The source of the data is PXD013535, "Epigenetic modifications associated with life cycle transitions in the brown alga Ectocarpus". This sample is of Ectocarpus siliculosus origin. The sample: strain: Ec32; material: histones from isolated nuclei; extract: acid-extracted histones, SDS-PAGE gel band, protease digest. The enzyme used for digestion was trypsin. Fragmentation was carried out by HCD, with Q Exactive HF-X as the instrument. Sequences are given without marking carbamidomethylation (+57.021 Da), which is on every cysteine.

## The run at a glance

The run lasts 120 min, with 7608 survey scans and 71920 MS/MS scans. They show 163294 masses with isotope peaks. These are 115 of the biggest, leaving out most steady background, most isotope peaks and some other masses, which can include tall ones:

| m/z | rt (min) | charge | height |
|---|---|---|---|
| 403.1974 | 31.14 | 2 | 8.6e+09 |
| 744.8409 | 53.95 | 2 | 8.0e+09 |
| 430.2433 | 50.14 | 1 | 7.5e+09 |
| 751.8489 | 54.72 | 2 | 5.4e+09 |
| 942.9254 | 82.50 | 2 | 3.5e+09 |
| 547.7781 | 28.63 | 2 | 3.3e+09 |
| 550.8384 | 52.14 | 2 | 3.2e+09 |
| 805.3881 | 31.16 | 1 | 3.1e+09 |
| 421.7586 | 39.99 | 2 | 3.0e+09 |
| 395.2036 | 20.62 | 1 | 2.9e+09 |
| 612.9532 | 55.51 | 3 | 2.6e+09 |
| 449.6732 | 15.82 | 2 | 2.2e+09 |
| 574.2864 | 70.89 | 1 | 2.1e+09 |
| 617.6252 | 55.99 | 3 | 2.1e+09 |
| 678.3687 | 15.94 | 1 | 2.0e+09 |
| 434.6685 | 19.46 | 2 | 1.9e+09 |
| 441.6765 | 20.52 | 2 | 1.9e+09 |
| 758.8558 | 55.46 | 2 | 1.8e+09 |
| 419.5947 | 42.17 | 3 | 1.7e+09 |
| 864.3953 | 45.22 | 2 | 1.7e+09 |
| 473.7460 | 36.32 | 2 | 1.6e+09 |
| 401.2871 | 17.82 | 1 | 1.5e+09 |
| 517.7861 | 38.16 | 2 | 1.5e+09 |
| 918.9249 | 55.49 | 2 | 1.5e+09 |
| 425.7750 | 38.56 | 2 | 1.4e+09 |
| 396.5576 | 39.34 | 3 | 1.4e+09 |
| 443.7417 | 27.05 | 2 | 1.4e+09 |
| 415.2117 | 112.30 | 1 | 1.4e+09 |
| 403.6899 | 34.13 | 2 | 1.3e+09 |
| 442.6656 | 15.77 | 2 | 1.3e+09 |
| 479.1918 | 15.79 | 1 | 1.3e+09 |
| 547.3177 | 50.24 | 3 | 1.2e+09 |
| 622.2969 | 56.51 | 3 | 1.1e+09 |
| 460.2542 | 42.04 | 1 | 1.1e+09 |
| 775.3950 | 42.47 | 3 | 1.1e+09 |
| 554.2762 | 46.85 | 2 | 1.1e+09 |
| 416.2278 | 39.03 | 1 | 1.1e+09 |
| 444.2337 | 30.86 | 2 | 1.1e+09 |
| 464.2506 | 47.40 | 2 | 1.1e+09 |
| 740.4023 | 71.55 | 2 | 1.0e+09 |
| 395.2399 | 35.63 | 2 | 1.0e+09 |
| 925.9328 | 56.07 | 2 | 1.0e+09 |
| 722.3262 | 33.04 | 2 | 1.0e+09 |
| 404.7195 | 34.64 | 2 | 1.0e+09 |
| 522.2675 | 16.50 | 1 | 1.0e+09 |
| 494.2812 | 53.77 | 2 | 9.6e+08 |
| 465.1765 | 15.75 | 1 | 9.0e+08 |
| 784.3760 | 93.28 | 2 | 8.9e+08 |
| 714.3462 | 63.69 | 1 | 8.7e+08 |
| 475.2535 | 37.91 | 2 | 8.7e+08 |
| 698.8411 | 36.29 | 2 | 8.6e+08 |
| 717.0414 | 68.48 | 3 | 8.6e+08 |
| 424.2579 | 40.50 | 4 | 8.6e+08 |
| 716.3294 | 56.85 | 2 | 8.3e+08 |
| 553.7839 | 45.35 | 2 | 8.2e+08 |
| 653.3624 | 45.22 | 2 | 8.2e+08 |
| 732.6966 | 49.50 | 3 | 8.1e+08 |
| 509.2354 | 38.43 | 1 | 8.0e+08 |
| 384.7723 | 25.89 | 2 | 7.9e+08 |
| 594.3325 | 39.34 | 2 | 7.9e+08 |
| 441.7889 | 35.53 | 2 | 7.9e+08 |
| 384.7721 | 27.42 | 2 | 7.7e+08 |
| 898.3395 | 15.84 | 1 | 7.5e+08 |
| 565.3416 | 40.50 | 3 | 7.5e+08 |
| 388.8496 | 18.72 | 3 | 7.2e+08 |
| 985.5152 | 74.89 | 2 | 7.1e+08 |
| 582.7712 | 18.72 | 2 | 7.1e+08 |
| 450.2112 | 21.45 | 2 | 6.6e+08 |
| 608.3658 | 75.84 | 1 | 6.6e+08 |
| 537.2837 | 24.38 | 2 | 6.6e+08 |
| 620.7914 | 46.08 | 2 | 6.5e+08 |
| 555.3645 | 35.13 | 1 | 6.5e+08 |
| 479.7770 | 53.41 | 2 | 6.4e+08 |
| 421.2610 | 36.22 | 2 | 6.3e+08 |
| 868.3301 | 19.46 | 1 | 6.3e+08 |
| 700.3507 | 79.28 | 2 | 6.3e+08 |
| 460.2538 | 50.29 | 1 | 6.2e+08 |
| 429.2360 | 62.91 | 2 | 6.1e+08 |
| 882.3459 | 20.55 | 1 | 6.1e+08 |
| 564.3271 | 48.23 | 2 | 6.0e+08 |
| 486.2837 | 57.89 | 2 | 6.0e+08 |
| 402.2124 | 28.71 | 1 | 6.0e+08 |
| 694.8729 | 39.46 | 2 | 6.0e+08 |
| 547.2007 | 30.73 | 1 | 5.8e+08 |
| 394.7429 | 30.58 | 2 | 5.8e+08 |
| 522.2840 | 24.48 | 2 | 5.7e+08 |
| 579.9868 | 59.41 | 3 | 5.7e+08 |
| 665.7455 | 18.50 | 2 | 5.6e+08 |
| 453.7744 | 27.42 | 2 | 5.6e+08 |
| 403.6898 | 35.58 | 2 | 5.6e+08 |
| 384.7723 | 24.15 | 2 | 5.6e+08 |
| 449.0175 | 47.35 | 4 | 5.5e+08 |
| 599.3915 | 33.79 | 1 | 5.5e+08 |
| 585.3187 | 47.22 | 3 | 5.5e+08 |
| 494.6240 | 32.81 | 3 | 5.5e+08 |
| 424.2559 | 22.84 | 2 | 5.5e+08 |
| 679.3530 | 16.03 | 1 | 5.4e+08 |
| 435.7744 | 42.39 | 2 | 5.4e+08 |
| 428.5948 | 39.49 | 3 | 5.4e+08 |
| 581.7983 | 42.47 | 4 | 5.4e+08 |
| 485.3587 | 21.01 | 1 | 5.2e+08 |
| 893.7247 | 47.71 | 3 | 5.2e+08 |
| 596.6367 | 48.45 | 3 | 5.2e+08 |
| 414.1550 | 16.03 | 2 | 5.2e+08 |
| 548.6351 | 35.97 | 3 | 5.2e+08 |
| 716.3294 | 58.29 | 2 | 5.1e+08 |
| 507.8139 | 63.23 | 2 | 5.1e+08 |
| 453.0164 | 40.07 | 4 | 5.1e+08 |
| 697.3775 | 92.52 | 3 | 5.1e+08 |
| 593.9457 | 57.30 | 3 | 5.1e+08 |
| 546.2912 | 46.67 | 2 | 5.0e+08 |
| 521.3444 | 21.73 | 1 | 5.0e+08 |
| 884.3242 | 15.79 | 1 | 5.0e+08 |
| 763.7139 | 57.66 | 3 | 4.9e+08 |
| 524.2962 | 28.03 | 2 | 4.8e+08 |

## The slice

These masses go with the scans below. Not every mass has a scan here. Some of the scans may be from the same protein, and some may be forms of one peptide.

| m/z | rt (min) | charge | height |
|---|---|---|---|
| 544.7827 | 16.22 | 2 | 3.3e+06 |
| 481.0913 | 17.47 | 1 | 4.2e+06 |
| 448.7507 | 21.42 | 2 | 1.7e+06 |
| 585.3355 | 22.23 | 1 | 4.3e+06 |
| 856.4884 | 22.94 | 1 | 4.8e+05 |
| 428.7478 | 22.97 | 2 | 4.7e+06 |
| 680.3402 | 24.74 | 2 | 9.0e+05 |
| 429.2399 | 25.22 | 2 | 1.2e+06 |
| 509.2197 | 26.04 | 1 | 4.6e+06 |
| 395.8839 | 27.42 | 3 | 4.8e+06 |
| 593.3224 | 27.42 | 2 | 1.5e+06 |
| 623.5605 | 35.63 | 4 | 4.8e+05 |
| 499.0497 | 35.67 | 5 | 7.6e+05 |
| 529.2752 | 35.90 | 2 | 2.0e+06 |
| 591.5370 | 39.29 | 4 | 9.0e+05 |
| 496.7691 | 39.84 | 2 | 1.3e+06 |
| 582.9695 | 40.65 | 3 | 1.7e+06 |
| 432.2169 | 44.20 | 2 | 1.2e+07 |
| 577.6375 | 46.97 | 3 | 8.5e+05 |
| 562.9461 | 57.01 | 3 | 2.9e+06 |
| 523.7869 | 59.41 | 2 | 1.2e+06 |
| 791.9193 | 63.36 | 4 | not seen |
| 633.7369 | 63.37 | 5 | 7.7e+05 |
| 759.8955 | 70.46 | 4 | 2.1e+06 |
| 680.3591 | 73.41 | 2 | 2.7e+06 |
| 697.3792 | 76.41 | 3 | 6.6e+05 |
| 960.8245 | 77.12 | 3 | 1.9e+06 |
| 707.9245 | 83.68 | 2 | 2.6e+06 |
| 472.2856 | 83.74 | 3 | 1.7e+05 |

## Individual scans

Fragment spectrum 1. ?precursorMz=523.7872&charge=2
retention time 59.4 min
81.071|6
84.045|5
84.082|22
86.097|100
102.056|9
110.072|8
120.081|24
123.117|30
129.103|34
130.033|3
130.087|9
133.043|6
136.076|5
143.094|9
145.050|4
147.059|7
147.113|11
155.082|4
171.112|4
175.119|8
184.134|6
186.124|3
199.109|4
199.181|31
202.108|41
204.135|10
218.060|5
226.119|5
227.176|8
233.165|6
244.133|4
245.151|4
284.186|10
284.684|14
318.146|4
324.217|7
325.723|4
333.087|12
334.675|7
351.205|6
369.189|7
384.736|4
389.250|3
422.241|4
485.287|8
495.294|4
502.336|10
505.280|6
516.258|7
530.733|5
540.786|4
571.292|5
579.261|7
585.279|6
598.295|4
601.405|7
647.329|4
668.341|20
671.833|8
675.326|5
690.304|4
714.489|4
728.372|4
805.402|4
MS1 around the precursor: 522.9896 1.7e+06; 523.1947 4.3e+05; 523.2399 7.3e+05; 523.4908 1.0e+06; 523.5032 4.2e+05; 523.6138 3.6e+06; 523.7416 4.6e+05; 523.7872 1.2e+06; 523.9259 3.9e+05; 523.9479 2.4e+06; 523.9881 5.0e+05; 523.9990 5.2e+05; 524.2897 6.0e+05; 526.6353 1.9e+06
Matches:
1) CGDLVLTLR, 0.99
Source protein: YdbS-like PH domain-containing protein (Esi_0343_0032, D7FYG7)
Interpreted peaks: 86.097: imm. L/I; 133.043: a1; 175.119: y1; 218.060: b2; 333.087: b3; 389.250: y3; 502.336: y4; 601.405: y5; 714.489: y6
Probably co-isolated: ILFDKFHPGYFGK/3 at m/z 523.61, with 147.113: y1; 204.135: y2; 227.176: b2; 351.205: y3; 571.292: y5; 668.341: y6; 805.402: y7

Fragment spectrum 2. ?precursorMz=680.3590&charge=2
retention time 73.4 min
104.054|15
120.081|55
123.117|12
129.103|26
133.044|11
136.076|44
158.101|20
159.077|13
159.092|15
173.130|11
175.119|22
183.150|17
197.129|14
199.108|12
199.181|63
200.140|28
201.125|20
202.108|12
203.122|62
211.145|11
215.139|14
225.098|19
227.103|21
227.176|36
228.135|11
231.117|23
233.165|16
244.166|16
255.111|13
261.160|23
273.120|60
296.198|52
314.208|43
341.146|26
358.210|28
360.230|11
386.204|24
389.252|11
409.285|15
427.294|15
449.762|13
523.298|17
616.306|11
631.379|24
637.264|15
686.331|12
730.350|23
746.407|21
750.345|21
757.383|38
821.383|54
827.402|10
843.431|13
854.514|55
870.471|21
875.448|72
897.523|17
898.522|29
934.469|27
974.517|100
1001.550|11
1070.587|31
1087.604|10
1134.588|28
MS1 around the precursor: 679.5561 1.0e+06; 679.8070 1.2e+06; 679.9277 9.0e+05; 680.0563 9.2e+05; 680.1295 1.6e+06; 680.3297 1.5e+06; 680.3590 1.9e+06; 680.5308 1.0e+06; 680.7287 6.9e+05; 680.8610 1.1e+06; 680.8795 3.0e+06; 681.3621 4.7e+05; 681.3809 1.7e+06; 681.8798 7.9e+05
Matches:
1) ASNIVEDLETLR, 0.99
Source protein: Coatomer subunit delta (CPC21, D7G727)
Interpreted peaks: 159.077: b2; 175.119: y1; 255.111: b3-H2O; 273.120: b3; 358.210: a4; 386.204: b4; 389.252: y3; 631.379: y5; 746.407: y6; 875.448: y7; 974.517: y8; 1087.604: y9
Probably co-isolated: LISLIAIEEGM(+15.99)R/2 at m/z 680.88, with 227.176: b2; 314.208: b3; 427.294: b4; 637.264: y5; 750.345: y6; 821.383: y7; 934.469: y8; 1134.588: y10

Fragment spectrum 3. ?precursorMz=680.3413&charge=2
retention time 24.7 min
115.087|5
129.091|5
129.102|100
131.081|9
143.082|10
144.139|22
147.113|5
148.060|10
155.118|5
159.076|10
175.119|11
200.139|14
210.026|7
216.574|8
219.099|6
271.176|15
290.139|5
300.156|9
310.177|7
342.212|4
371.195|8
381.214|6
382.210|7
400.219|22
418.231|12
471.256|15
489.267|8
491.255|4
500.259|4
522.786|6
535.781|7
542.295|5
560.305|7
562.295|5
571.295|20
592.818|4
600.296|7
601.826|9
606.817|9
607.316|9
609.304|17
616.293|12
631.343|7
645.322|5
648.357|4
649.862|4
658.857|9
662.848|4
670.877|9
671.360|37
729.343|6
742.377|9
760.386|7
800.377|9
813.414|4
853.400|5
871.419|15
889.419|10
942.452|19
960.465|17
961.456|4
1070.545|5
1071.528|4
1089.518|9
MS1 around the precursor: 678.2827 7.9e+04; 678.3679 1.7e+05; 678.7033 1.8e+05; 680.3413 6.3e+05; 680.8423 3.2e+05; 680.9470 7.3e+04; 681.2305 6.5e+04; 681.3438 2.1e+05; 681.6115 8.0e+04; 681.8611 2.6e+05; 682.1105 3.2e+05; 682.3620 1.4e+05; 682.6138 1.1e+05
Matches:
1) AAKEAEEAAAKAAE, 0.99
Source protein: Ferredoxin thioredoxin reductase alpha chain domain-containing protein (Esi_0021_0098, D7FQX7)
Interpreted peaks: 115.087: a2; 143.082: b2; 148.060: y1; 200.139: internal AK; 219.099: y2; 271.176: b3; 290.139: y3; 342.212: internal AAAK; 382.210: b4-H2O; 400.219: b4; 418.231: y4; 471.256: b5; 489.267: y5; 535.781: b11++; 542.295: y6-H2O; 560.305: y6; 562.295: b12-H2O++; 571.295: b12++; 600.296: b6; 606.817: b13++; 607.316: b13++ 13C; 609.304: y12++; 631.343: y7; 729.343: b7; 742.377: y8-H2O; 760.386: y8; 800.377: b8; 853.400: b9-H2O; 871.419: b9; 889.419: y9; 942.452: b10; 960.465: y10; 1070.545: b11; 1089.518: y11

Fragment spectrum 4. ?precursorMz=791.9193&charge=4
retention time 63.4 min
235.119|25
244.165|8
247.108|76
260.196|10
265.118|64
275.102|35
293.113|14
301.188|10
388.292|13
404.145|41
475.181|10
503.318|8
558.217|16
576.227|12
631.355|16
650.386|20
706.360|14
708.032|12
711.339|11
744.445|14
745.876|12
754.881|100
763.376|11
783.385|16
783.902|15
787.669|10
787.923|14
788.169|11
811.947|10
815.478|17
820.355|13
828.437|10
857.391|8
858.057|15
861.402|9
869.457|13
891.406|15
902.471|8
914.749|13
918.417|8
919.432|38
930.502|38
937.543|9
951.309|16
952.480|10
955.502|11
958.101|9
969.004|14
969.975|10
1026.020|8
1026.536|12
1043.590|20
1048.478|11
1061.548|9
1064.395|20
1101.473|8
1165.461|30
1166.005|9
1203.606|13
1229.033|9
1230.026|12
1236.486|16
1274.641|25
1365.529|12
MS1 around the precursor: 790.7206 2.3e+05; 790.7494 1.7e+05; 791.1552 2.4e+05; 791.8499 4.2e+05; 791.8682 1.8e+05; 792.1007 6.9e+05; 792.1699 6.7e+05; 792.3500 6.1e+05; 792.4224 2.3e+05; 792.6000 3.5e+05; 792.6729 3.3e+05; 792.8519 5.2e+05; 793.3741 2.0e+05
Matches:
1) KATPEEIEKNQQLIDAQNALDAIEQAKR, 0.90
Source protein: Ferredoxin thioredoxin reductase alpha chain domain-containing protein (Esi_0021_0098, D7FQX7)
Interpreted peaks: 301.188: b3; 631.355: y5; 708.032: b19+++; 744.445: y6; 763.376: y14-NH3++; 787.669: prec-NH3++++; 787.923: prec-NH3++++ 13C; 788.169: prec-NH3++++ 13C2; 811.947: b14++; 815.478: y7; 828.437: y15++; 869.457: b15++; 930.502: y8; 955.502: y25+++; 969.004: b17++; 1026.020: b18++; 1026.536: b9; 1043.590: y9; 1061.548: b19++

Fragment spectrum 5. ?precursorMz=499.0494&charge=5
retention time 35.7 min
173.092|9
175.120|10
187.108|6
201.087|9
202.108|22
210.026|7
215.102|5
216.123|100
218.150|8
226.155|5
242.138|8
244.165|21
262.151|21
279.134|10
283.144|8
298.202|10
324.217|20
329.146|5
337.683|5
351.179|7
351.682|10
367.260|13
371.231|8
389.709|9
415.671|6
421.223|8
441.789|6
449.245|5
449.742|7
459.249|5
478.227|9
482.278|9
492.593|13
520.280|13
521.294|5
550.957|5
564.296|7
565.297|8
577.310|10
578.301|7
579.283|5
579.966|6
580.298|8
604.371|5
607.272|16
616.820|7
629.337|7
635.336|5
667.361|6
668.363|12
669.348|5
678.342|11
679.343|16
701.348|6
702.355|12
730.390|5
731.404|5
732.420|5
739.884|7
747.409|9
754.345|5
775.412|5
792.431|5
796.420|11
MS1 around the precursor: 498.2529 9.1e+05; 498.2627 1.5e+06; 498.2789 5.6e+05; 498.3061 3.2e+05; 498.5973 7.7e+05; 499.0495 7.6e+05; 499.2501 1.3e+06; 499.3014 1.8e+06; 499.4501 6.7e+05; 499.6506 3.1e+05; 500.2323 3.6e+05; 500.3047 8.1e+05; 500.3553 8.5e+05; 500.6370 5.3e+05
Matches:
1) KYEGEFSTAHRPVVCTFTHPK, 0.90
Source protein: Ferredoxin thioredoxin reductase alpha chain domain-containing protein (Esi_0021_0098, D7FQX7)
Interpreted peaks: 226.155: y2-H2O; 244.165: y2; 478.227: b4; 482.278: y4; 550.957: y14+++; 579.966: y15+++; 580.298: y15+++ 13C; 607.272: b5; 629.337: y5; 730.390: y6; 739.884: y12++; 754.345: b6; 775.412: y13++

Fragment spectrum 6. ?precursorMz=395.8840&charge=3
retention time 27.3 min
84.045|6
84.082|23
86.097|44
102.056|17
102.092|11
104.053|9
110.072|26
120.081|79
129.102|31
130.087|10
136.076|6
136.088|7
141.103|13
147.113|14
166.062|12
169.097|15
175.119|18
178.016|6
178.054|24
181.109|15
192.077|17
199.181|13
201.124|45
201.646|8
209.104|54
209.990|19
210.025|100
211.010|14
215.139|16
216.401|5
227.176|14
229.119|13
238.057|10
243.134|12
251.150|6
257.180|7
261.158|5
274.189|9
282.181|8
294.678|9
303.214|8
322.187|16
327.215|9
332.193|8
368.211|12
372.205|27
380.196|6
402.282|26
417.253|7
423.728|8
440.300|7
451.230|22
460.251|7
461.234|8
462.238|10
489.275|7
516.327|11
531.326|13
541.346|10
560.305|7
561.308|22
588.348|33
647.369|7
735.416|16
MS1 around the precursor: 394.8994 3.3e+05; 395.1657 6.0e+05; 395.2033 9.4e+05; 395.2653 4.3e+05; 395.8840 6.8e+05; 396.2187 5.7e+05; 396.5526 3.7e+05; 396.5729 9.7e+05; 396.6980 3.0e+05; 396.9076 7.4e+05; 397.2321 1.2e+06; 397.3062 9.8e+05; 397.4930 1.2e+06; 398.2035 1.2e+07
Matches:
1) AHLEFGEVRK, 0.99
Source protein: Ferredoxin thioredoxin reductase alpha chain domain-containing protein (Esi_0021_0098, D7FQX7)
Interpreted peaks: 84.045: imm. E-H2O; 84.082: imm. K-NH3; 86.097: imm. L/I; 102.056: imm. E; 110.072: imm. H; 120.081: imm. F; 129.102: y1-H2O; 130.087: y1-NH3; 147.113: y1; 181.109: a2; 201.646: y3++; 209.104: b2; 294.678: y5++; 303.214: y2; 322.187: b3; 368.211: y6++; 372.205: y9+++; 380.196: internal HLE; 402.282: y3; 423.728: y7-H2O++; 451.230: b4; 489.275: y8++; 531.326: y4; 588.348: y5; 735.416: y6
Probably co-isolated: RGLITMVNKR/3 at m/z 396.57, with 175.119: y1; 327.215: b3; 440.300: b4; 516.327: y4; 541.346: b5; 647.369: y5

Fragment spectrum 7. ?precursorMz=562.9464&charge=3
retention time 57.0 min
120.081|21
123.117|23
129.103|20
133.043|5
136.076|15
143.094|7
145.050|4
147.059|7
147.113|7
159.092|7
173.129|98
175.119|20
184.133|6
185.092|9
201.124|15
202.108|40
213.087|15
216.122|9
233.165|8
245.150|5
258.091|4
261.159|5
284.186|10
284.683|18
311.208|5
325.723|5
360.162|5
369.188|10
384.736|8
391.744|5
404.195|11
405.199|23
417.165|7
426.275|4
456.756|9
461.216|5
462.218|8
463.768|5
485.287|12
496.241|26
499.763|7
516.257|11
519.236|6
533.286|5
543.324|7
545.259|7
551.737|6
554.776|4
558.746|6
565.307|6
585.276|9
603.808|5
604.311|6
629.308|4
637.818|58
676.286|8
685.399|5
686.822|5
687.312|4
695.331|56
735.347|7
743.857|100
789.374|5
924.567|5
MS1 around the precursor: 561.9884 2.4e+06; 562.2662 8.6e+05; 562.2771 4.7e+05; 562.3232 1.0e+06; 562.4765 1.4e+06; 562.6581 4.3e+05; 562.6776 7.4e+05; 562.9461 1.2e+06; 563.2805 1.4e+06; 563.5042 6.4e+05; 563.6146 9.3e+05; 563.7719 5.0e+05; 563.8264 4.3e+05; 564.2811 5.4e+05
Matches:
1) SLPDFERNYNYIR, 0.99
Source protein: YdbS-like PH domain-containing protein (Esi_0343_0032, D7FYG7)
Interpreted peaks: 120.081: imm. F; 136.076: imm. Y; 173.129: a2; 175.119: y1; 185.092: internal PD-CO; 201.124: b2; 213.087: internal PD; 496.241: y11+++; 499.763: y7++; 565.307: y4; 629.308: y9-NH3++; 637.818: y9++; 686.822: y10-NH3++; 695.331: y10++; 735.347: y11-NH3++; 743.857: y11++

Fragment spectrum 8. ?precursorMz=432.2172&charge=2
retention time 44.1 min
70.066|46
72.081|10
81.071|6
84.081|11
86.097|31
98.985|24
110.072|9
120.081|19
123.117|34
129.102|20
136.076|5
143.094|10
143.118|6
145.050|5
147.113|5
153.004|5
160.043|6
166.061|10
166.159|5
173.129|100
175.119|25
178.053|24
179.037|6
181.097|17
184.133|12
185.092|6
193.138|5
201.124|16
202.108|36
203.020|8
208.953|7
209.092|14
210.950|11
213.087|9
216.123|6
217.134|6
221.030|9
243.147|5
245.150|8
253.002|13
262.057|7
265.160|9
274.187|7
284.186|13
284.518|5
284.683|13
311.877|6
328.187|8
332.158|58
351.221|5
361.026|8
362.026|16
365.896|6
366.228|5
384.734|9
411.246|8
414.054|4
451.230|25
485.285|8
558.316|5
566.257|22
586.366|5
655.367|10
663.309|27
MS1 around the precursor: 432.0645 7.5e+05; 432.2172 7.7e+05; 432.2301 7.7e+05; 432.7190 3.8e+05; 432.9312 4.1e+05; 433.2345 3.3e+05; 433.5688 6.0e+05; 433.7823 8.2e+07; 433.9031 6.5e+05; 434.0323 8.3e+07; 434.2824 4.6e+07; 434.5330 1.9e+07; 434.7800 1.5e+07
Relative to scan 7, the neutral mass is about 823.40 Da lighter. The peaks in common include scan 7's b2 and y1. Moved by the same mass, divided by the ion's charge: scan 7's y11++ to 332.158 (y5++ here).
Matches:
1) SLPDFER, 0.55
Source protein: YdbS-like PH domain-containing protein (Esi_0343_0032, D7FYG7), if the peptide is right
Interpreted peaks: 70.066: imm. P; 86.097: imm. L/I; 120.081: imm. F; 173.129: a2; 175.119: y1; 185.092: internal PD-CO; 201.124: b2; 213.087: internal PD; 332.158: y5++; 451.230: y3; 566.257: y4; 663.309: y5

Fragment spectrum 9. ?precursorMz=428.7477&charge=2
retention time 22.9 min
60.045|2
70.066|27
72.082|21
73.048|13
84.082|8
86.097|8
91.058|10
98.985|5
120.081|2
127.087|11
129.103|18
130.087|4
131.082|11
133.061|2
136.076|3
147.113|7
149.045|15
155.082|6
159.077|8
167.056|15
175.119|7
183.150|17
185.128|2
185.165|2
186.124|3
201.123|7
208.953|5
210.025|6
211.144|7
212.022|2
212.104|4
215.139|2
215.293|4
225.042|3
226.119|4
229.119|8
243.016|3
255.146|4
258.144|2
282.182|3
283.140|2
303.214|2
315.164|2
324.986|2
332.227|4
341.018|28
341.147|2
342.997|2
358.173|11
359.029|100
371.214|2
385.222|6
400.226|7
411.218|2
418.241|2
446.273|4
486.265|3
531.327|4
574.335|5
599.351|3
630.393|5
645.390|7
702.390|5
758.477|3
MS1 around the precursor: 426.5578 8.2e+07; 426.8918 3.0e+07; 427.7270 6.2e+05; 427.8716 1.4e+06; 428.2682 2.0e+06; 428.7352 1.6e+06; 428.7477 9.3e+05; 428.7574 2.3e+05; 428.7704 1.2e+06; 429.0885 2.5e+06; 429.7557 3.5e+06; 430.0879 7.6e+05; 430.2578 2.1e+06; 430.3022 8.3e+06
Matches:
1) SAVLKPQN, 0.98
Source protein: YdbS-like PH domain-containing protein (Esi_0343_0032, D7FYG7)
Interpreted peaks: 60.045: a1; 70.066: imm. P; 72.082: imm. V; 84.082: imm. K-NH3; 86.097: imm. L/I; 131.082: a2; 133.061: y1; 159.077: b2; 258.144: b3; 341.147: y3-NH3; 358.173: y3; 486.265: y4; 599.351: y5
Probably co-isolated: PLALEGKK/2 at m/z 428.27, with 147.113: y1; 211.144: b2; 282.182: b3; 332.227: y3; 645.390: y6; 758.477: y7

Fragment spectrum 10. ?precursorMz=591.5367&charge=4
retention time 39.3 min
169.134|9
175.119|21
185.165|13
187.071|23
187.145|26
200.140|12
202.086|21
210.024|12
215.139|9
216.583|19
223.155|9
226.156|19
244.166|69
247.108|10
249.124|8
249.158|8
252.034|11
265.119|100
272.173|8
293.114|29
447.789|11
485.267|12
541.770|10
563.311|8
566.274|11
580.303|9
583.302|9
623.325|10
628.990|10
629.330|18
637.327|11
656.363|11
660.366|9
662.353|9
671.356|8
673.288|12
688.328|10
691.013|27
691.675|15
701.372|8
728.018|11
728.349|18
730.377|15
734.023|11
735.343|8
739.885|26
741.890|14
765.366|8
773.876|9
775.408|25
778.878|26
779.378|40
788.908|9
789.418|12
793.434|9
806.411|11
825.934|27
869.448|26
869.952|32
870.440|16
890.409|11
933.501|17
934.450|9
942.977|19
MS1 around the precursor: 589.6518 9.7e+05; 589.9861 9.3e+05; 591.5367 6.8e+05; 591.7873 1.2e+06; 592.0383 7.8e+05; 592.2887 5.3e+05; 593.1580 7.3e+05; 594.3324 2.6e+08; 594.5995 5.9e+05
Against scan 5, the neutral mass is about 128.09 Da lighter. Recurring here: that scan's y2, y5, y6, y12++ and y13++.
Matches:
1) YEGEFSTAHRPVVCTFTHPK, 0.99
Source protein: Ferredoxin thioredoxin reductase alpha chain domain-containing protein (Esi_0021_0098, D7FQX7)
Interpreted peaks: 187.071: internal EG; 226.156: y2-H2O; 244.166: y2; 249.124: internal TF; 265.119: a2; 293.114: b2; 628.990: y16+++; 629.330: y5; 662.353: y11-H2O++; 671.356: y11++; 691.013: y18+++; 728.349: b13-H2O++; 730.377: y6; 734.023: y19+++; 739.885: y12++; 775.408: y13++; 825.934: y14++; 869.448: y15++; 869.952: y15++ 13C; 890.409: y7; 934.450: y16-NH3++; 942.977: y16++

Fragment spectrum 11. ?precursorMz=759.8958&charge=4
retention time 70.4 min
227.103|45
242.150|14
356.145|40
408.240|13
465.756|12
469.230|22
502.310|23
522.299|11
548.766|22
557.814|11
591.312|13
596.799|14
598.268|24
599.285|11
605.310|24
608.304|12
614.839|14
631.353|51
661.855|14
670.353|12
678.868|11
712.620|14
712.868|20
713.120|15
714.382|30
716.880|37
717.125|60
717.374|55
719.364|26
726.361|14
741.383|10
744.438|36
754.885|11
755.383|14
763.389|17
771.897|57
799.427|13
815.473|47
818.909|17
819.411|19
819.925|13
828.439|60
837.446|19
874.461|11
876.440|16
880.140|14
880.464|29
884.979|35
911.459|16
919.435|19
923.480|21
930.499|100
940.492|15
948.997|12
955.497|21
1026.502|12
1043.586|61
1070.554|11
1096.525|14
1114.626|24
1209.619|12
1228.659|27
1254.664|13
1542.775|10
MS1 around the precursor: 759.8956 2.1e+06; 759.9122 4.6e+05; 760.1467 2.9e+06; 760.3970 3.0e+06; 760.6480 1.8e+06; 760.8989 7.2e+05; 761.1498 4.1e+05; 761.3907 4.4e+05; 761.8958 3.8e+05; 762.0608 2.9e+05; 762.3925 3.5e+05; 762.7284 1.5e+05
Compared with scan 4, the neutral mass is about 128.09 Da lighter. Shared peaks include scan 4's y5, y6, y7, y8, y9, y15++ and y25+++.
Matches:
1) ATPEEIEKNQQLIDAQNALDAIEQAKR, 0.99
Source protein: Ferredoxin thioredoxin reductase alpha chain domain-containing protein (Esi_0021_0098, D7FQX7)
Interpreted peaks: 227.103: internal PE; 242.150: a3; 356.145: internal PEE; 408.240: y7++; 465.756: y8++; 469.230: internal PEEI; 502.310: y4; 522.299: y9++; 557.814: y10++; 598.268: internal PEEIE; 614.839: y11++; 631.353: y5; 670.353: y12-NH3++; 678.868: y12++; 714.382: y13++; 744.438: y6; 755.383: prec-H2O++++; 763.389: y14-NH3++; 771.897: y14++; 799.427: y21+++; 815.473: y7; 819.925: y15-NH3++; 828.439: y15++; 880.140: y23+++; 884.979: y16++; 930.499: y8; 940.492: y17-NH3++; 948.997: y17++; 955.497: y25+++; 1043.586: y9; 1114.626: y10; 1228.659: y11; 1542.775: y14

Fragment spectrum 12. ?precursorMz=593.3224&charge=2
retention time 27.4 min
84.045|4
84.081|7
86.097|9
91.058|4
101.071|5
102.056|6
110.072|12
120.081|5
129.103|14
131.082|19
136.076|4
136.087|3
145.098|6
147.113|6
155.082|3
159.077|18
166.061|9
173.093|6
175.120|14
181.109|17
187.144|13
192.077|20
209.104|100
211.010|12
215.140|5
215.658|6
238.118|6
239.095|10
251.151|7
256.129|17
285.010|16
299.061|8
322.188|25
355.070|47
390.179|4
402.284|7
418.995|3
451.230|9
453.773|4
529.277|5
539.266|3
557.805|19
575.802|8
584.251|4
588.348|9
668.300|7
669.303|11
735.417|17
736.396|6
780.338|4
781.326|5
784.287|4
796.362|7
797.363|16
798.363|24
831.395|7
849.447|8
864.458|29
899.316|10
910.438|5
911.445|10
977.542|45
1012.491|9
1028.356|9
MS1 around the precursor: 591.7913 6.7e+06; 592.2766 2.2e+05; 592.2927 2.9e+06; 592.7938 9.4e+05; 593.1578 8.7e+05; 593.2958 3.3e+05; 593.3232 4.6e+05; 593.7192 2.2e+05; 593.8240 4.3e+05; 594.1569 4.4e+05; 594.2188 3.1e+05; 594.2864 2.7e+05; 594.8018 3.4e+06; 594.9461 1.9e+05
The same neutral mass as scan 6, in a different charge state and at about the same time. The peaks in common include scan 6's b2, b3, b4, y1, y3, y5 and y6.
Matches:
1) AHLEFGEVRK, 0.99
Source protein: Ferredoxin thioredoxin reductase alpha chain domain-containing protein (Esi_0021_0098, D7FQX7)
Interpreted peaks: 84.045: imm. E-H2O; 84.081: imm. K-NH3; 86.097: imm. L/I; 102.056: imm. E; 110.072: imm. H; 120.081: imm. F; 129.103: y1-H2O; 147.113: y1; 181.109: a2; 209.104: b2; 251.151: internal HL; 322.188: b3; 402.284: y3; 451.230: b4; 557.805: y9++; 588.348: y5; 735.417: y6; 864.458: y7; 977.542: y8

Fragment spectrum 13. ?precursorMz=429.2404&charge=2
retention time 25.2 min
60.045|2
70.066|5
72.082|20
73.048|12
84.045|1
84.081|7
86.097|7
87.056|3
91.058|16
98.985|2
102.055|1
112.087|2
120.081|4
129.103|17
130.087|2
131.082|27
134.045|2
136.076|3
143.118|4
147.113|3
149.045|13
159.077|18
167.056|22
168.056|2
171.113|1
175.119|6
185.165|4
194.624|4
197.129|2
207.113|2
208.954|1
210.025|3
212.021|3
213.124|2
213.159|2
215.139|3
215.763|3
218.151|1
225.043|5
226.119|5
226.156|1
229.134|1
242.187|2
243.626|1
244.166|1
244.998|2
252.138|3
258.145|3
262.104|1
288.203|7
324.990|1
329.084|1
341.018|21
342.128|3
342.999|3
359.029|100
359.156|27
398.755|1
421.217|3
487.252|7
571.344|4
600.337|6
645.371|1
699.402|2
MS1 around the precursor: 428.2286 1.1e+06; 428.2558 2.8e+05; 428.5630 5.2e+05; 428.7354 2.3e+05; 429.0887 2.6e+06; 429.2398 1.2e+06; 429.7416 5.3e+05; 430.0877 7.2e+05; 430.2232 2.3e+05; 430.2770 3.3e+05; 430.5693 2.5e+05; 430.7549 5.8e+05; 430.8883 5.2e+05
Against scan 9, the neutral mass is about 0.99 Da heavier. Recurring here: scan 9's b2 and b3. Moved by the same mass: that scan's y1 to 134.045, y3 to 359.156, y4 to 487.252, y5 to 600.337.
Matches:
1) SAVLKPQN(+0.98), 0.98
Source protein: YdbS-like PH domain-containing protein (Esi_0343_0032, D7FYG7)
Interpreted peaks: 60.045: a1; 70.066: imm. P; 72.082: imm. V; 84.045: imm. Q-NH3; 84.081: imm. K-NH3; 86.097: imm. L/I; 131.082: a2; 134.045: y1; 159.077: b2; 258.145: b3; 262.104: y2; 342.128: y3-NH3; 359.156: y3; 487.252: y4; 600.337: y5; 699.402: y6

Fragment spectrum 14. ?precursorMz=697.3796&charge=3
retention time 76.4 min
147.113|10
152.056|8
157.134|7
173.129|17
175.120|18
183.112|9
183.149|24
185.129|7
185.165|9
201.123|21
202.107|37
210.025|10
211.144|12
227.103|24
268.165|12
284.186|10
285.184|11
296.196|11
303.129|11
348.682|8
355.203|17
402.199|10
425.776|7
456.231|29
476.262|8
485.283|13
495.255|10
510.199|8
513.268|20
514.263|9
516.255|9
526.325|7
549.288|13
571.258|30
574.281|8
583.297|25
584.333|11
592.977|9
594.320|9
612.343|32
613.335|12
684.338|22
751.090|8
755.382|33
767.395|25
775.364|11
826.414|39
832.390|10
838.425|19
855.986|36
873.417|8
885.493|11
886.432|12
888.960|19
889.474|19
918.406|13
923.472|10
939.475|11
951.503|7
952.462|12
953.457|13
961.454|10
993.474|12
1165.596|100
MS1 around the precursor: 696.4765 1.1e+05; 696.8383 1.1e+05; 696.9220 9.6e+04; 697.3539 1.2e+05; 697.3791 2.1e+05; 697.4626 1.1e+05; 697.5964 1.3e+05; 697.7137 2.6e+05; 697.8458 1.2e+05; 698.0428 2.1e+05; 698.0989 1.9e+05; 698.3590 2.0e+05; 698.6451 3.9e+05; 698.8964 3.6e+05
Matches:
1) ISIPLGSSAVPEIAAIDGSHR, 0.90
Source protein: Coatomer subunit delta (CPC21, D7G727)
Interpreted peaks: 173.129: a2; 175.120: y1; 183.112: b2-H2O; 201.123: b2; 268.165: internal PLG; 296.196: b3-H2O; 303.129: internal GSSA; 456.231: y4; 513.268: internal PLGSSA; 571.258: y5; 583.297: y11++; 592.977: y18+++; 684.338: y6; 755.382: y7; 826.414: y8; 888.960: y18++; 1165.596: y11

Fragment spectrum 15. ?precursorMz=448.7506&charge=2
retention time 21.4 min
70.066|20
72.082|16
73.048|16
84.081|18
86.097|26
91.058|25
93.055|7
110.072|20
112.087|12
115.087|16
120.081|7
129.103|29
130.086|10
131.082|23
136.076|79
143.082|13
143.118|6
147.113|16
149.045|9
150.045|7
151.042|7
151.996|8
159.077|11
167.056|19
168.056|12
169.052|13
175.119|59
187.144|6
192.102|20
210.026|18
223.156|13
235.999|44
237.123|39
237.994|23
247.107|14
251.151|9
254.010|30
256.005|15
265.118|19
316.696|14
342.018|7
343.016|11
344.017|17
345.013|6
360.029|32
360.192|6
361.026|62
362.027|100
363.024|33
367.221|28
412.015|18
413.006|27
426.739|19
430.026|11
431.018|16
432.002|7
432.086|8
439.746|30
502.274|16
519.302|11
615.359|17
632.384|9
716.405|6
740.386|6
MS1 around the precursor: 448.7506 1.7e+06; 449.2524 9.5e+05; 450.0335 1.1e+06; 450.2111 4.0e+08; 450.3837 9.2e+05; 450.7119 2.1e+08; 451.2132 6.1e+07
Matches:
1) YTLTSRR, 0.80
Source protein: YdbS-like PH domain-containing protein (Esi_0343_0032, D7FYG7), if the peptide is right
Interpreted peaks: 86.097: imm. L/I; 112.087: imm. R-NH3; 136.076: imm. Y; 175.119: y1; 237.123: a2; 247.107: b2-H2O; 251.151: y4-H2O++; 265.118: b2; 316.696: y5++; 360.192: b3-H2O; 367.221: y6++; 439.746: prec-H2O++; 502.274: y4-NH3; 519.302: y4; 615.359: y5-NH3; 632.384: y5; 716.405: y6-NH3

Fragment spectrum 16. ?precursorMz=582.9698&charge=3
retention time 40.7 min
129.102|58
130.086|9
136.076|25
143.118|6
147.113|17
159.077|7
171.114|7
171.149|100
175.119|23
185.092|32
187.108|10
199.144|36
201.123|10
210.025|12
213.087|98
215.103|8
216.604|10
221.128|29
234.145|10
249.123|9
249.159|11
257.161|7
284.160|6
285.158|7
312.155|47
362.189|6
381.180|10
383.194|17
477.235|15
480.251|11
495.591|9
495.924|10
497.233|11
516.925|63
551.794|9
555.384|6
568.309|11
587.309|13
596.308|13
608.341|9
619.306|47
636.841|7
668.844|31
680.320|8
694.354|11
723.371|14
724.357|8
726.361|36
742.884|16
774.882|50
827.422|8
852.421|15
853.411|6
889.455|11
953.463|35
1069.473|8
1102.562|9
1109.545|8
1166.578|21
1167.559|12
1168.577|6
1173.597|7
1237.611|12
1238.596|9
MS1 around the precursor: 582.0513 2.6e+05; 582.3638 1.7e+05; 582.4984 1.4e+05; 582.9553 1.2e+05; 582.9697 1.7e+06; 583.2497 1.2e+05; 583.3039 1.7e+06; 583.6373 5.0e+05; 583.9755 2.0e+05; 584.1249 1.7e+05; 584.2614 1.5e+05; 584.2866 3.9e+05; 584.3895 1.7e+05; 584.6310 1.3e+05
Matches:
1) VVPDVAGGVTEDKVM(+15.99)SK, 0.99
Source protein: Coatomer subunit delta (CPC21, D7G727)
Interpreted peaks: 129.102: y1-H2O; 130.086: y1-NH3; 143.118: internal VA-CO; 147.113: y1; 171.114: internal VA; 171.149: a2; 185.092: internal PD-CO; 187.108: internal DV-CO; 199.144: b2; 201.123: internal VT; 213.087: internal PD; 215.103: internal DV; 234.145: y2; 285.158: internal VAGG; 312.155: internal VPD; 362.189: y6++; 381.180: y3; 383.194: internal PDVA; 477.235: y8++; 480.251: y4; 497.233: internal PDVAGG; 516.925: y15+++; 587.309: y12-CH4SO++; 608.341: y5; 619.306: y12++; 636.841: y13-CH4SO++; 668.844: y13++; 694.354: y14-CH4SO++; 723.371: y6; 726.361: y14++; 742.884: y15-CH4SO++; 774.882: y15++; 852.421: y7; 953.463: y8; 1109.545: y10; 1166.578: y11; 1237.611: y12

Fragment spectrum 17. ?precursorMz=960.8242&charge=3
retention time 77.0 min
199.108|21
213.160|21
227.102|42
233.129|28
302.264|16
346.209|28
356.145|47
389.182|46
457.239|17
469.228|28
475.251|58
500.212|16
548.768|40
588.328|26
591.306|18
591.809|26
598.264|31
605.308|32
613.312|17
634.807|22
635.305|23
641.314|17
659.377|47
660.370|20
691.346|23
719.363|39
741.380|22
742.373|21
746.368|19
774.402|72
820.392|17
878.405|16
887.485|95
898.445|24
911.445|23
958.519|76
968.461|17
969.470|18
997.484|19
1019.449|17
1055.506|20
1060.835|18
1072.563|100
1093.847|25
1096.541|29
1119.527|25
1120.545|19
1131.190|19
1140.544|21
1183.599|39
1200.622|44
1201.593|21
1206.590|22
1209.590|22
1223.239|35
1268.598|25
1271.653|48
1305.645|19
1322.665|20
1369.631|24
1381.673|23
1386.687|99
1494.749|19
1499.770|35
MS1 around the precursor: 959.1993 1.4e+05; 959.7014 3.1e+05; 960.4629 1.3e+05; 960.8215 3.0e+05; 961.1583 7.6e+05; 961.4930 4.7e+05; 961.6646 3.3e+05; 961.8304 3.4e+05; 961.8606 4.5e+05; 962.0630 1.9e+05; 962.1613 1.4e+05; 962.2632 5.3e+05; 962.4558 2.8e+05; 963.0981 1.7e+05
Relative to scan 11, this peptide measures about 156.10 Da lighter. Shifted by that mass: that scan's y4 to 346.209 (y3 here), y5 to 475.251 (y4 here), y6 to 588.328 (y5 here), y7 to 659.377 (y6 here), y8 to 774.402 (y7 here).
Matches:
1) ATPEEIEKNQQLIDAQNALDAIEQAK, 0.99
Source protein: Ferredoxin thioredoxin reductase alpha chain domain-containing protein (Esi_0021_0098, D7FQX7)
Interpreted peaks: 199.108: internal TP; 227.102: internal PE; 346.209: y3; 356.145: internal PEE; 457.239: y4-H2O; 469.228: internal PEEI; 475.251: y4; 588.328: y5; 591.809: y11-H2O++; 634.807: b11++; 635.305: b11++ 13C; 641.314: b6; 659.377: y6; 691.346: b12++; 741.380: y14-H2O++; 774.402: y7; 887.485: y8; 898.445: b8; 958.519: y9; 997.484: b18++; 1072.563: y10; 1140.544: b10; 1183.599: y11-NH3; 1200.622: y11; 1268.598: b11; 1271.653: y12; 1381.673: b12; 1386.687: y13; 1499.770: y14

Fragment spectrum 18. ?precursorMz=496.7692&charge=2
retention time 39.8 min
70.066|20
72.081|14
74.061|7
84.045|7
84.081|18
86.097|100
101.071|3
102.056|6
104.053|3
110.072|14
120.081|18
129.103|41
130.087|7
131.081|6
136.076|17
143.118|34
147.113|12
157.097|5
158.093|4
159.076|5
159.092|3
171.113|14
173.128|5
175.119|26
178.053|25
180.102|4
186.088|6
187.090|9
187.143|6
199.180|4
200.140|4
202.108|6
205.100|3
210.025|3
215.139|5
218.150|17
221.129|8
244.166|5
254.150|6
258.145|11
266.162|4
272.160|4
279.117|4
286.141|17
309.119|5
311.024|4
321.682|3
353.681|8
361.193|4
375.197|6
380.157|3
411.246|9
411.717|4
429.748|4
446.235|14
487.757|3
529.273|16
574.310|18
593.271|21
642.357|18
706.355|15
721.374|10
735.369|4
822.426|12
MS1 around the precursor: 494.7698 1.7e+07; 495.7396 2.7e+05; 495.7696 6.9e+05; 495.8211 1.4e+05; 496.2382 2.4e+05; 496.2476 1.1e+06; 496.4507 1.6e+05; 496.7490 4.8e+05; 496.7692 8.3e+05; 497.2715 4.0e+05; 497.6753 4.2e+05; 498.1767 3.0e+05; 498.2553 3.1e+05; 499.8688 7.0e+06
Matches:
1) GLTFYHVR, 0.99
Source protein: Ferredoxin thioredoxin reductase alpha chain domain-containing protein (Esi_0021_0098, D7FQX7)
Interpreted peaks: 72.081: imm. V; 74.061: imm. T; 86.097: imm. L/I; 110.072: imm. H; 120.081: imm. F; 136.076: imm. Y; 143.118: a2; 158.093: y1-NH3; 171.113: b2; 175.119: y1; 187.143: internal LT-CO; 215.139: internal LT; 244.166: a3; 254.150: b3-H2O; 272.160: b3; 361.193: y5++; 411.246: y3; 411.717: y6++; 574.310: y4; 721.374: y5; 822.426: y6

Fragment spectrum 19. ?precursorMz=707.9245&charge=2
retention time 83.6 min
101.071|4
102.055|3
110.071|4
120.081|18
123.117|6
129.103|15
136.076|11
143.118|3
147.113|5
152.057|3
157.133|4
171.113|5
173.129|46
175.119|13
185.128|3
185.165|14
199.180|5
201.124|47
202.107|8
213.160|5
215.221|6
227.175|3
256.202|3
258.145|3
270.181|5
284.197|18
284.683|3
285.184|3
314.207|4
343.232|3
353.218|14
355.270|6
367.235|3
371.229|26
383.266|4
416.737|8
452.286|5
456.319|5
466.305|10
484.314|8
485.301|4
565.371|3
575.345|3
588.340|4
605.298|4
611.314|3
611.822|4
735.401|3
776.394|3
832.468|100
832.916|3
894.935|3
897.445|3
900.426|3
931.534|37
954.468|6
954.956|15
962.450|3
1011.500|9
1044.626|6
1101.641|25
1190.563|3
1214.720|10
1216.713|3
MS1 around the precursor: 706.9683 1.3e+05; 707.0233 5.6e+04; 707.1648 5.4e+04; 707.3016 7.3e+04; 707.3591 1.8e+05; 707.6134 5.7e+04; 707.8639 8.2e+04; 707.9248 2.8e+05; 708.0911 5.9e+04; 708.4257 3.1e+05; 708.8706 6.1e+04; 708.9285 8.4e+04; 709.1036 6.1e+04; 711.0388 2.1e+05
Matches:
1) TVIGIVPFSAALAR, 0.99
Source protein: YdbS-like PH domain-containing protein (Esi_0343_0032, D7FYG7)
Interpreted peaks: 120.081: imm. F; 143.118: internal IG-CO; 157.133: internal AL-CO; 171.113: internal IG; 173.129: a2; 175.119: y1; 185.128: internal AL; 185.165: internal VI-CO; 201.124: b2; 213.160: internal VI; 270.181: internal VIG; 284.197: internal IGI; 314.207: b3; 343.232: a4; 353.218: b4-H2O; 367.235: internal GIVP; 371.229: b4; 383.266: internal VIGI; 416.737: y8++; 456.319: a5; 466.305: b5-H2O; 484.314: b5; 565.371: b6-H2O; 588.340: y6; 832.468: y8; 931.534: y9; 1044.626: y10; 1101.641: y11; 1214.720: y12

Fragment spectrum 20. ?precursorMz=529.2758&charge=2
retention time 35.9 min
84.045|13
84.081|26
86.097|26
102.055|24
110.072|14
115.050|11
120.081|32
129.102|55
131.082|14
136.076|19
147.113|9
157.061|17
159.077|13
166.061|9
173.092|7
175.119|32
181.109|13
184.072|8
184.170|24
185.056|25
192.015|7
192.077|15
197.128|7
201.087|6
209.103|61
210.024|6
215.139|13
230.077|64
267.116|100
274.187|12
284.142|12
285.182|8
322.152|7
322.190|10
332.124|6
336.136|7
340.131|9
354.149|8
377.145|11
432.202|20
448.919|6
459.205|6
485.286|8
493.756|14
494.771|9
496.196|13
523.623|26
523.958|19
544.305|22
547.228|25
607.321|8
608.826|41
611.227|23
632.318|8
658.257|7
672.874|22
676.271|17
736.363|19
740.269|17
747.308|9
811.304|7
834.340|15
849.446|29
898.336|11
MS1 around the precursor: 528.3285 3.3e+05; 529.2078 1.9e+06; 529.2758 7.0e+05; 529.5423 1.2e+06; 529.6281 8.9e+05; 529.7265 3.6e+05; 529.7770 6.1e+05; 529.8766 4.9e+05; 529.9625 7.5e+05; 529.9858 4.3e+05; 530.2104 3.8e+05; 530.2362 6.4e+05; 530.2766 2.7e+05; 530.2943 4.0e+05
Against scan 6, the neutral mass is about 128.09 Da lighter. Shared peaks include scan 6's b2 and b3. Moved by the same mass: scan 6's y2 to 175.119 (y1 here), y3 to 274.187 (y2 here), y6 to 607.321 (y5 here).
Matches:
1) AHLEFGEVR, 0.99
Source protein: Ferredoxin thioredoxin reductase alpha chain domain-containing protein (Esi_0021_0098, D7FQX7)
Interpreted peaks: 84.045: imm. E-H2O; 86.097: imm. L/I; 102.055: imm. E; 110.072: imm. H; 120.081: imm. F; 175.119: y1; 181.109: a2; 209.103: b2; 274.187: y2; 322.190: b3; 493.756: y8++; 607.321: y5; 736.363: y6; 849.446: y7

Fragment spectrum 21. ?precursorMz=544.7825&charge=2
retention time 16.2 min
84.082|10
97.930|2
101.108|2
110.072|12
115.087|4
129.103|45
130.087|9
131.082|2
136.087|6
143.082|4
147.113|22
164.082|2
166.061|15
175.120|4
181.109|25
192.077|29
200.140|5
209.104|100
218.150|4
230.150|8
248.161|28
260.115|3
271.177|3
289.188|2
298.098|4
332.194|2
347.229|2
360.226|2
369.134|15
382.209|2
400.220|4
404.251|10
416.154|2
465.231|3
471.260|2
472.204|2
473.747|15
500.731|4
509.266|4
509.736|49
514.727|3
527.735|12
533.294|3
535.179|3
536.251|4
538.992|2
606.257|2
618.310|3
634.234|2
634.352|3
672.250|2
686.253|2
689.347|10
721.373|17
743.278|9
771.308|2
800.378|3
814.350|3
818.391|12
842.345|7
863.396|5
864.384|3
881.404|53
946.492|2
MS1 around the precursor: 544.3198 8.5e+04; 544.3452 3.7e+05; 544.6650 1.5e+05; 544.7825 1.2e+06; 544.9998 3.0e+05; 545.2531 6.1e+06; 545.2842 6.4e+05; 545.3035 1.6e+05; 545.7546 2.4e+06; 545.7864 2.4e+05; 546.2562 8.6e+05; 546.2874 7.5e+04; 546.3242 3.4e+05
Relative to scan 3, this peptide measures about 271.12 Da lighter. Shared peaks include scan 3's b2, b3, b4, b5 and b8. Shifted by that mass: scan 3's y4 to 147.113 (y1 here), y5 to 218.150 (y2 here), y6 to 289.188 (y3 here), y7 to 360.226 (y4 here), y9 to 618.310 (y6 here).
Matches:
1) AAKEAEEAAAK, 0.99
Source protein: Ferredoxin thioredoxin reductase alpha chain domain-containing protein (Esi_0021_0098, D7FQX7)
Interpreted peaks: 84.082: imm. K-NH3; 101.108: imm. K; 115.087: a2; 129.103: y1-H2O; 130.087: y1-NH3; 143.082: b2; 147.113: y1; 200.140: y2-H2O; 218.150: y2; 271.177: b3; 289.188: y3; 360.226: y4; 382.209: b4-H2O; 400.220: b4; 465.231: y9-NH3++; 471.260: b5; 473.747: y9++; 509.266: y10++; 618.310: y6; 689.347: y7; 800.378: b8; 818.391: y8; 946.492: y9
Probably co-isolated: AHCSTEGVTK/2 at m/z 545.25, with 209.104: b2; 248.161: y2; 347.229: y3; 369.134: b3; 404.251: y4; 533.294: y5; 721.373: y7; 743.278: b7; 842.345: b8; 881.404: y8

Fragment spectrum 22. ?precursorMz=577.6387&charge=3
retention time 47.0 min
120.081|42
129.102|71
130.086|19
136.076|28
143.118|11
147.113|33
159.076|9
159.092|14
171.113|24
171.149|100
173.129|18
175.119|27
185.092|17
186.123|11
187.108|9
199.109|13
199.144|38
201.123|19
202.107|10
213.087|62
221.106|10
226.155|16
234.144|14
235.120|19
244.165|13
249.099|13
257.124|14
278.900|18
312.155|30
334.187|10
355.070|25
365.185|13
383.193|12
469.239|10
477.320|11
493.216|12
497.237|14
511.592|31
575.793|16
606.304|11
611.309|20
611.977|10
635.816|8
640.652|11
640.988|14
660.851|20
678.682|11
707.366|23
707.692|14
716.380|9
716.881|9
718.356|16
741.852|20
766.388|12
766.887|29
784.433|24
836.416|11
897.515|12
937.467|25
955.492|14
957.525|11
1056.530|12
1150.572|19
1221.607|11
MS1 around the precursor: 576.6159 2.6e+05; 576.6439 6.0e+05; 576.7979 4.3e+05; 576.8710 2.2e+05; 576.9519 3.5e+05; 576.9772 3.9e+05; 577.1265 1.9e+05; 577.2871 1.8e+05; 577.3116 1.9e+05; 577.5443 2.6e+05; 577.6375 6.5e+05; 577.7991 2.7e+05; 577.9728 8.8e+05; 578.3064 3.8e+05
Against scan 16, the neutral mass is about 15.99 Da lighter. Shared peaks include scan 16's b2, y1 and y2. Shifted by that mass, divided by the ion's charge: that scan's y3 to 365.185, y6 to 707.366, y7 to 836.416, y8 to 937.467, y8++ to 469.239.
Matches:
1) VVPDVAGGVTEDKVMSK, 0.99
Source protein: Coatomer subunit delta (CPC21, D7G727)
Interpreted peaks: 129.102: y1-H2O; 130.086: y1-NH3; 147.113: y1; 171.149: a2; 199.144: b2; 234.144: y2; 312.155: internal VPD; 365.185: y3; 383.193: internal PDVA; 469.239: y8++; 497.237: internal PDVAGG; 511.592: y15+++; 575.793: y11++; 611.309: y12++; 660.851: y13++; 707.366: y6; 718.356: y14++; 766.887: y15++; 836.416: y7; 937.467: y8; 1150.572: y11; 1221.607: y12

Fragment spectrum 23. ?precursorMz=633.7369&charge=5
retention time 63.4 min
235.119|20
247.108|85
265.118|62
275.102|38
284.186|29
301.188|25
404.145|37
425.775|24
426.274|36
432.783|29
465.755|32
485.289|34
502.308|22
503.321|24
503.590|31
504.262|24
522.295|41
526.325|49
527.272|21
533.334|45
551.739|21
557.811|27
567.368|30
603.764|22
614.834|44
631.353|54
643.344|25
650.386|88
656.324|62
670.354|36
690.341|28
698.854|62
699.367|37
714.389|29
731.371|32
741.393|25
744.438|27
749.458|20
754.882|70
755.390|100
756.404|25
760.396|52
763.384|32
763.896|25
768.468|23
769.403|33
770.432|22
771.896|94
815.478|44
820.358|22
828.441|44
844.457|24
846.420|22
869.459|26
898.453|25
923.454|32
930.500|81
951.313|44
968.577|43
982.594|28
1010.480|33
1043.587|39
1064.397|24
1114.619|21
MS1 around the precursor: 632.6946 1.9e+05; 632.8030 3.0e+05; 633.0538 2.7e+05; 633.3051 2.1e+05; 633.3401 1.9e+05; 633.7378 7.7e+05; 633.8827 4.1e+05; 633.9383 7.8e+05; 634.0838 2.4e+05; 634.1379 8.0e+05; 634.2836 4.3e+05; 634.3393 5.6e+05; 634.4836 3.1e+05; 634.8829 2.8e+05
The same neutral mass as scan 4, at another charge and at about the same time. The peaks in common include that scan's b3, b15++, y5, y6, y7, y8, y9 and y15++.
Matches:
1) KATPEEIEKNQQLIDAQNALDAIEQAKR, 0.99
Source protein: Ferredoxin thioredoxin reductase alpha chain domain-containing protein (Esi_0021_0098, D7FQX7)
Interpreted peaks: 301.188: b3; 465.755: y8++; 485.289: y4-NH3; 502.308: y4; 522.295: y9++; 527.272: b5; 557.811: y10++; 614.834: y11++; 631.353: y5; 656.324: b6; 670.354: y12-NH3++; 690.341: b12-NH3++; 698.854: b12++; 714.389: y13++; 744.438: y6; 755.390: b13++; 756.404: y20+++; 763.384: y14-NH3++; 769.403: b7; 771.896: y14++; 815.478: y7; 828.441: y15++; 869.459: b15++; 898.453: b8; 930.500: y8; 1043.587: y9; 1114.619: y10

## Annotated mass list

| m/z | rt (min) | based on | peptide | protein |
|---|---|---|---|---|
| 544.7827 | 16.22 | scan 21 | AAKEAEEAAAK | Ferredoxin thioredoxin reductase alpha chain domain-containing protein (D7FQX7) |
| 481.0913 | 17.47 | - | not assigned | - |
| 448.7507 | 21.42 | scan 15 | YTLTSRR (uncertain) | YdbS-like PH domain-containing protein (D7FYG7), if the peptide is right |
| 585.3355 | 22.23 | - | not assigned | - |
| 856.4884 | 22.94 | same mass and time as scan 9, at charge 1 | SAVLKPQN | YdbS-like PH domain-containing protein (D7FYG7) |
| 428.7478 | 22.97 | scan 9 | SAVLKPQN | YdbS-like PH domain-containing protein (D7FYG7) |
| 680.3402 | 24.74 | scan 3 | AAKEAEEAAAKAAE | Ferredoxin thioredoxin reductase alpha chain domain-containing protein (D7FQX7) |
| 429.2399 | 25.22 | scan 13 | SAVLKPQN(+0.98) | YdbS-like PH domain-containing protein (D7FYG7) |
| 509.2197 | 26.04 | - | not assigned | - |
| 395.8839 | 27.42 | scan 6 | AHLEFGEVRK | Ferredoxin thioredoxin reductase alpha chain domain-containing protein (D7FQX7) |
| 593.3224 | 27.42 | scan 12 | AHLEFGEVRK | Ferredoxin thioredoxin reductase alpha chain domain-containing protein (D7FQX7) |
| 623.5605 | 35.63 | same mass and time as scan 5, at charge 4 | KYEGEFSTAHRPVVCTFTHPK | Ferredoxin thioredoxin reductase alpha chain domain-containing protein (D7FQX7) |
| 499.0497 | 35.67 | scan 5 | KYEGEFSTAHRPVVCTFTHPK | Ferredoxin thioredoxin reductase alpha chain domain-containing protein (D7FQX7) |
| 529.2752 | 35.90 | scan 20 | AHLEFGEVR | Ferredoxin thioredoxin reductase alpha chain domain-containing protein (D7FQX7) |
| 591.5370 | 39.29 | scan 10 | YEGEFSTAHRPVVCTFTHPK | Ferredoxin thioredoxin reductase alpha chain domain-containing protein (D7FQX7) |
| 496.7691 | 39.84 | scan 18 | GLTFYHVR | Ferredoxin thioredoxin reductase alpha chain domain-containing protein (D7FQX7) |
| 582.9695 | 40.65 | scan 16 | VVPDVAGGVTEDKVM(+15.99)SK | CPC21 |
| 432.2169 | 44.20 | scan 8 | SLPDFER (uncertain) | YdbS-like PH domain-containing protein (D7FYG7), if the peptide is right |
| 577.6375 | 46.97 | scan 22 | VVPDVAGGVTEDKVMSK | CPC21 |
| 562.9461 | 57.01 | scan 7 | SLPDFERNYNYIR | YdbS-like PH domain-containing protein (D7FYG7) |
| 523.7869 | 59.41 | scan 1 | CGDLVLTLR | YdbS-like PH domain-containing protein (D7FYG7) |
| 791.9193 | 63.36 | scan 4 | KATPEEIEKNQQLIDAQNALDAIEQAKR | Ferredoxin thioredoxin reductase alpha chain domain-containing protein (D7FQX7) |
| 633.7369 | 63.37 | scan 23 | KATPEEIEKNQQLIDAQNALDAIEQAKR | Ferredoxin thioredoxin reductase alpha chain domain-containing protein (D7FQX7) |
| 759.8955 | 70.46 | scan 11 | ATPEEIEKNQQLIDAQNALDAIEQAKR | Ferredoxin thioredoxin reductase alpha chain domain-containing protein (D7FQX7) |
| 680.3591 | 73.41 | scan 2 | ASNIVEDLETLR | CPC21 |
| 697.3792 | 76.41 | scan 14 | ISIPLGSSAVPEIAAIDGSHR | CPC21 |
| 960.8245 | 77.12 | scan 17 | ATPEEIEKNQQLIDAQNALDAIEQAK | Ferredoxin thioredoxin reductase alpha chain domain-containing protein (D7FQX7) |
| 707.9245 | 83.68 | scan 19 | TVIGIVPFSAALAR | YdbS-like PH domain-containing protein (D7FYG7) |
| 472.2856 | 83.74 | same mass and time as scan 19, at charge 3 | TVIGIVPFSAALAR | YdbS-like PH domain-containing protein (D7FYG7) |

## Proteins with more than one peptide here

- Scans 1, 7, 9, 13 and 19: 4 peptides of YdbS-like PH domain-containing protein (Esi_0343_0032, D7FYG7). These scans cover residues 135-148, 193-201, 210-222 and 233-240 of its 240 residues. Scans 8 and 15 may belong here too.
- Scans 2, 14, 16 and 22: 3 peptides of Coatomer subunit delta (CPC21, D7G727). These scans cover residues 88-99, 104-120 and 456-476 of its 558 residues.
- Scans 3, 4, 5, 6, 10, 11, 12, 17, 18, 20, 21 and 23: 10 peptides of Ferredoxin thioredoxin reductase alpha chain domain-containing protein (Esi_0021_0098, D7FQX7). These scans cover residues 105-112, 136-156, 160-196 and 201-214 of its 214 residues.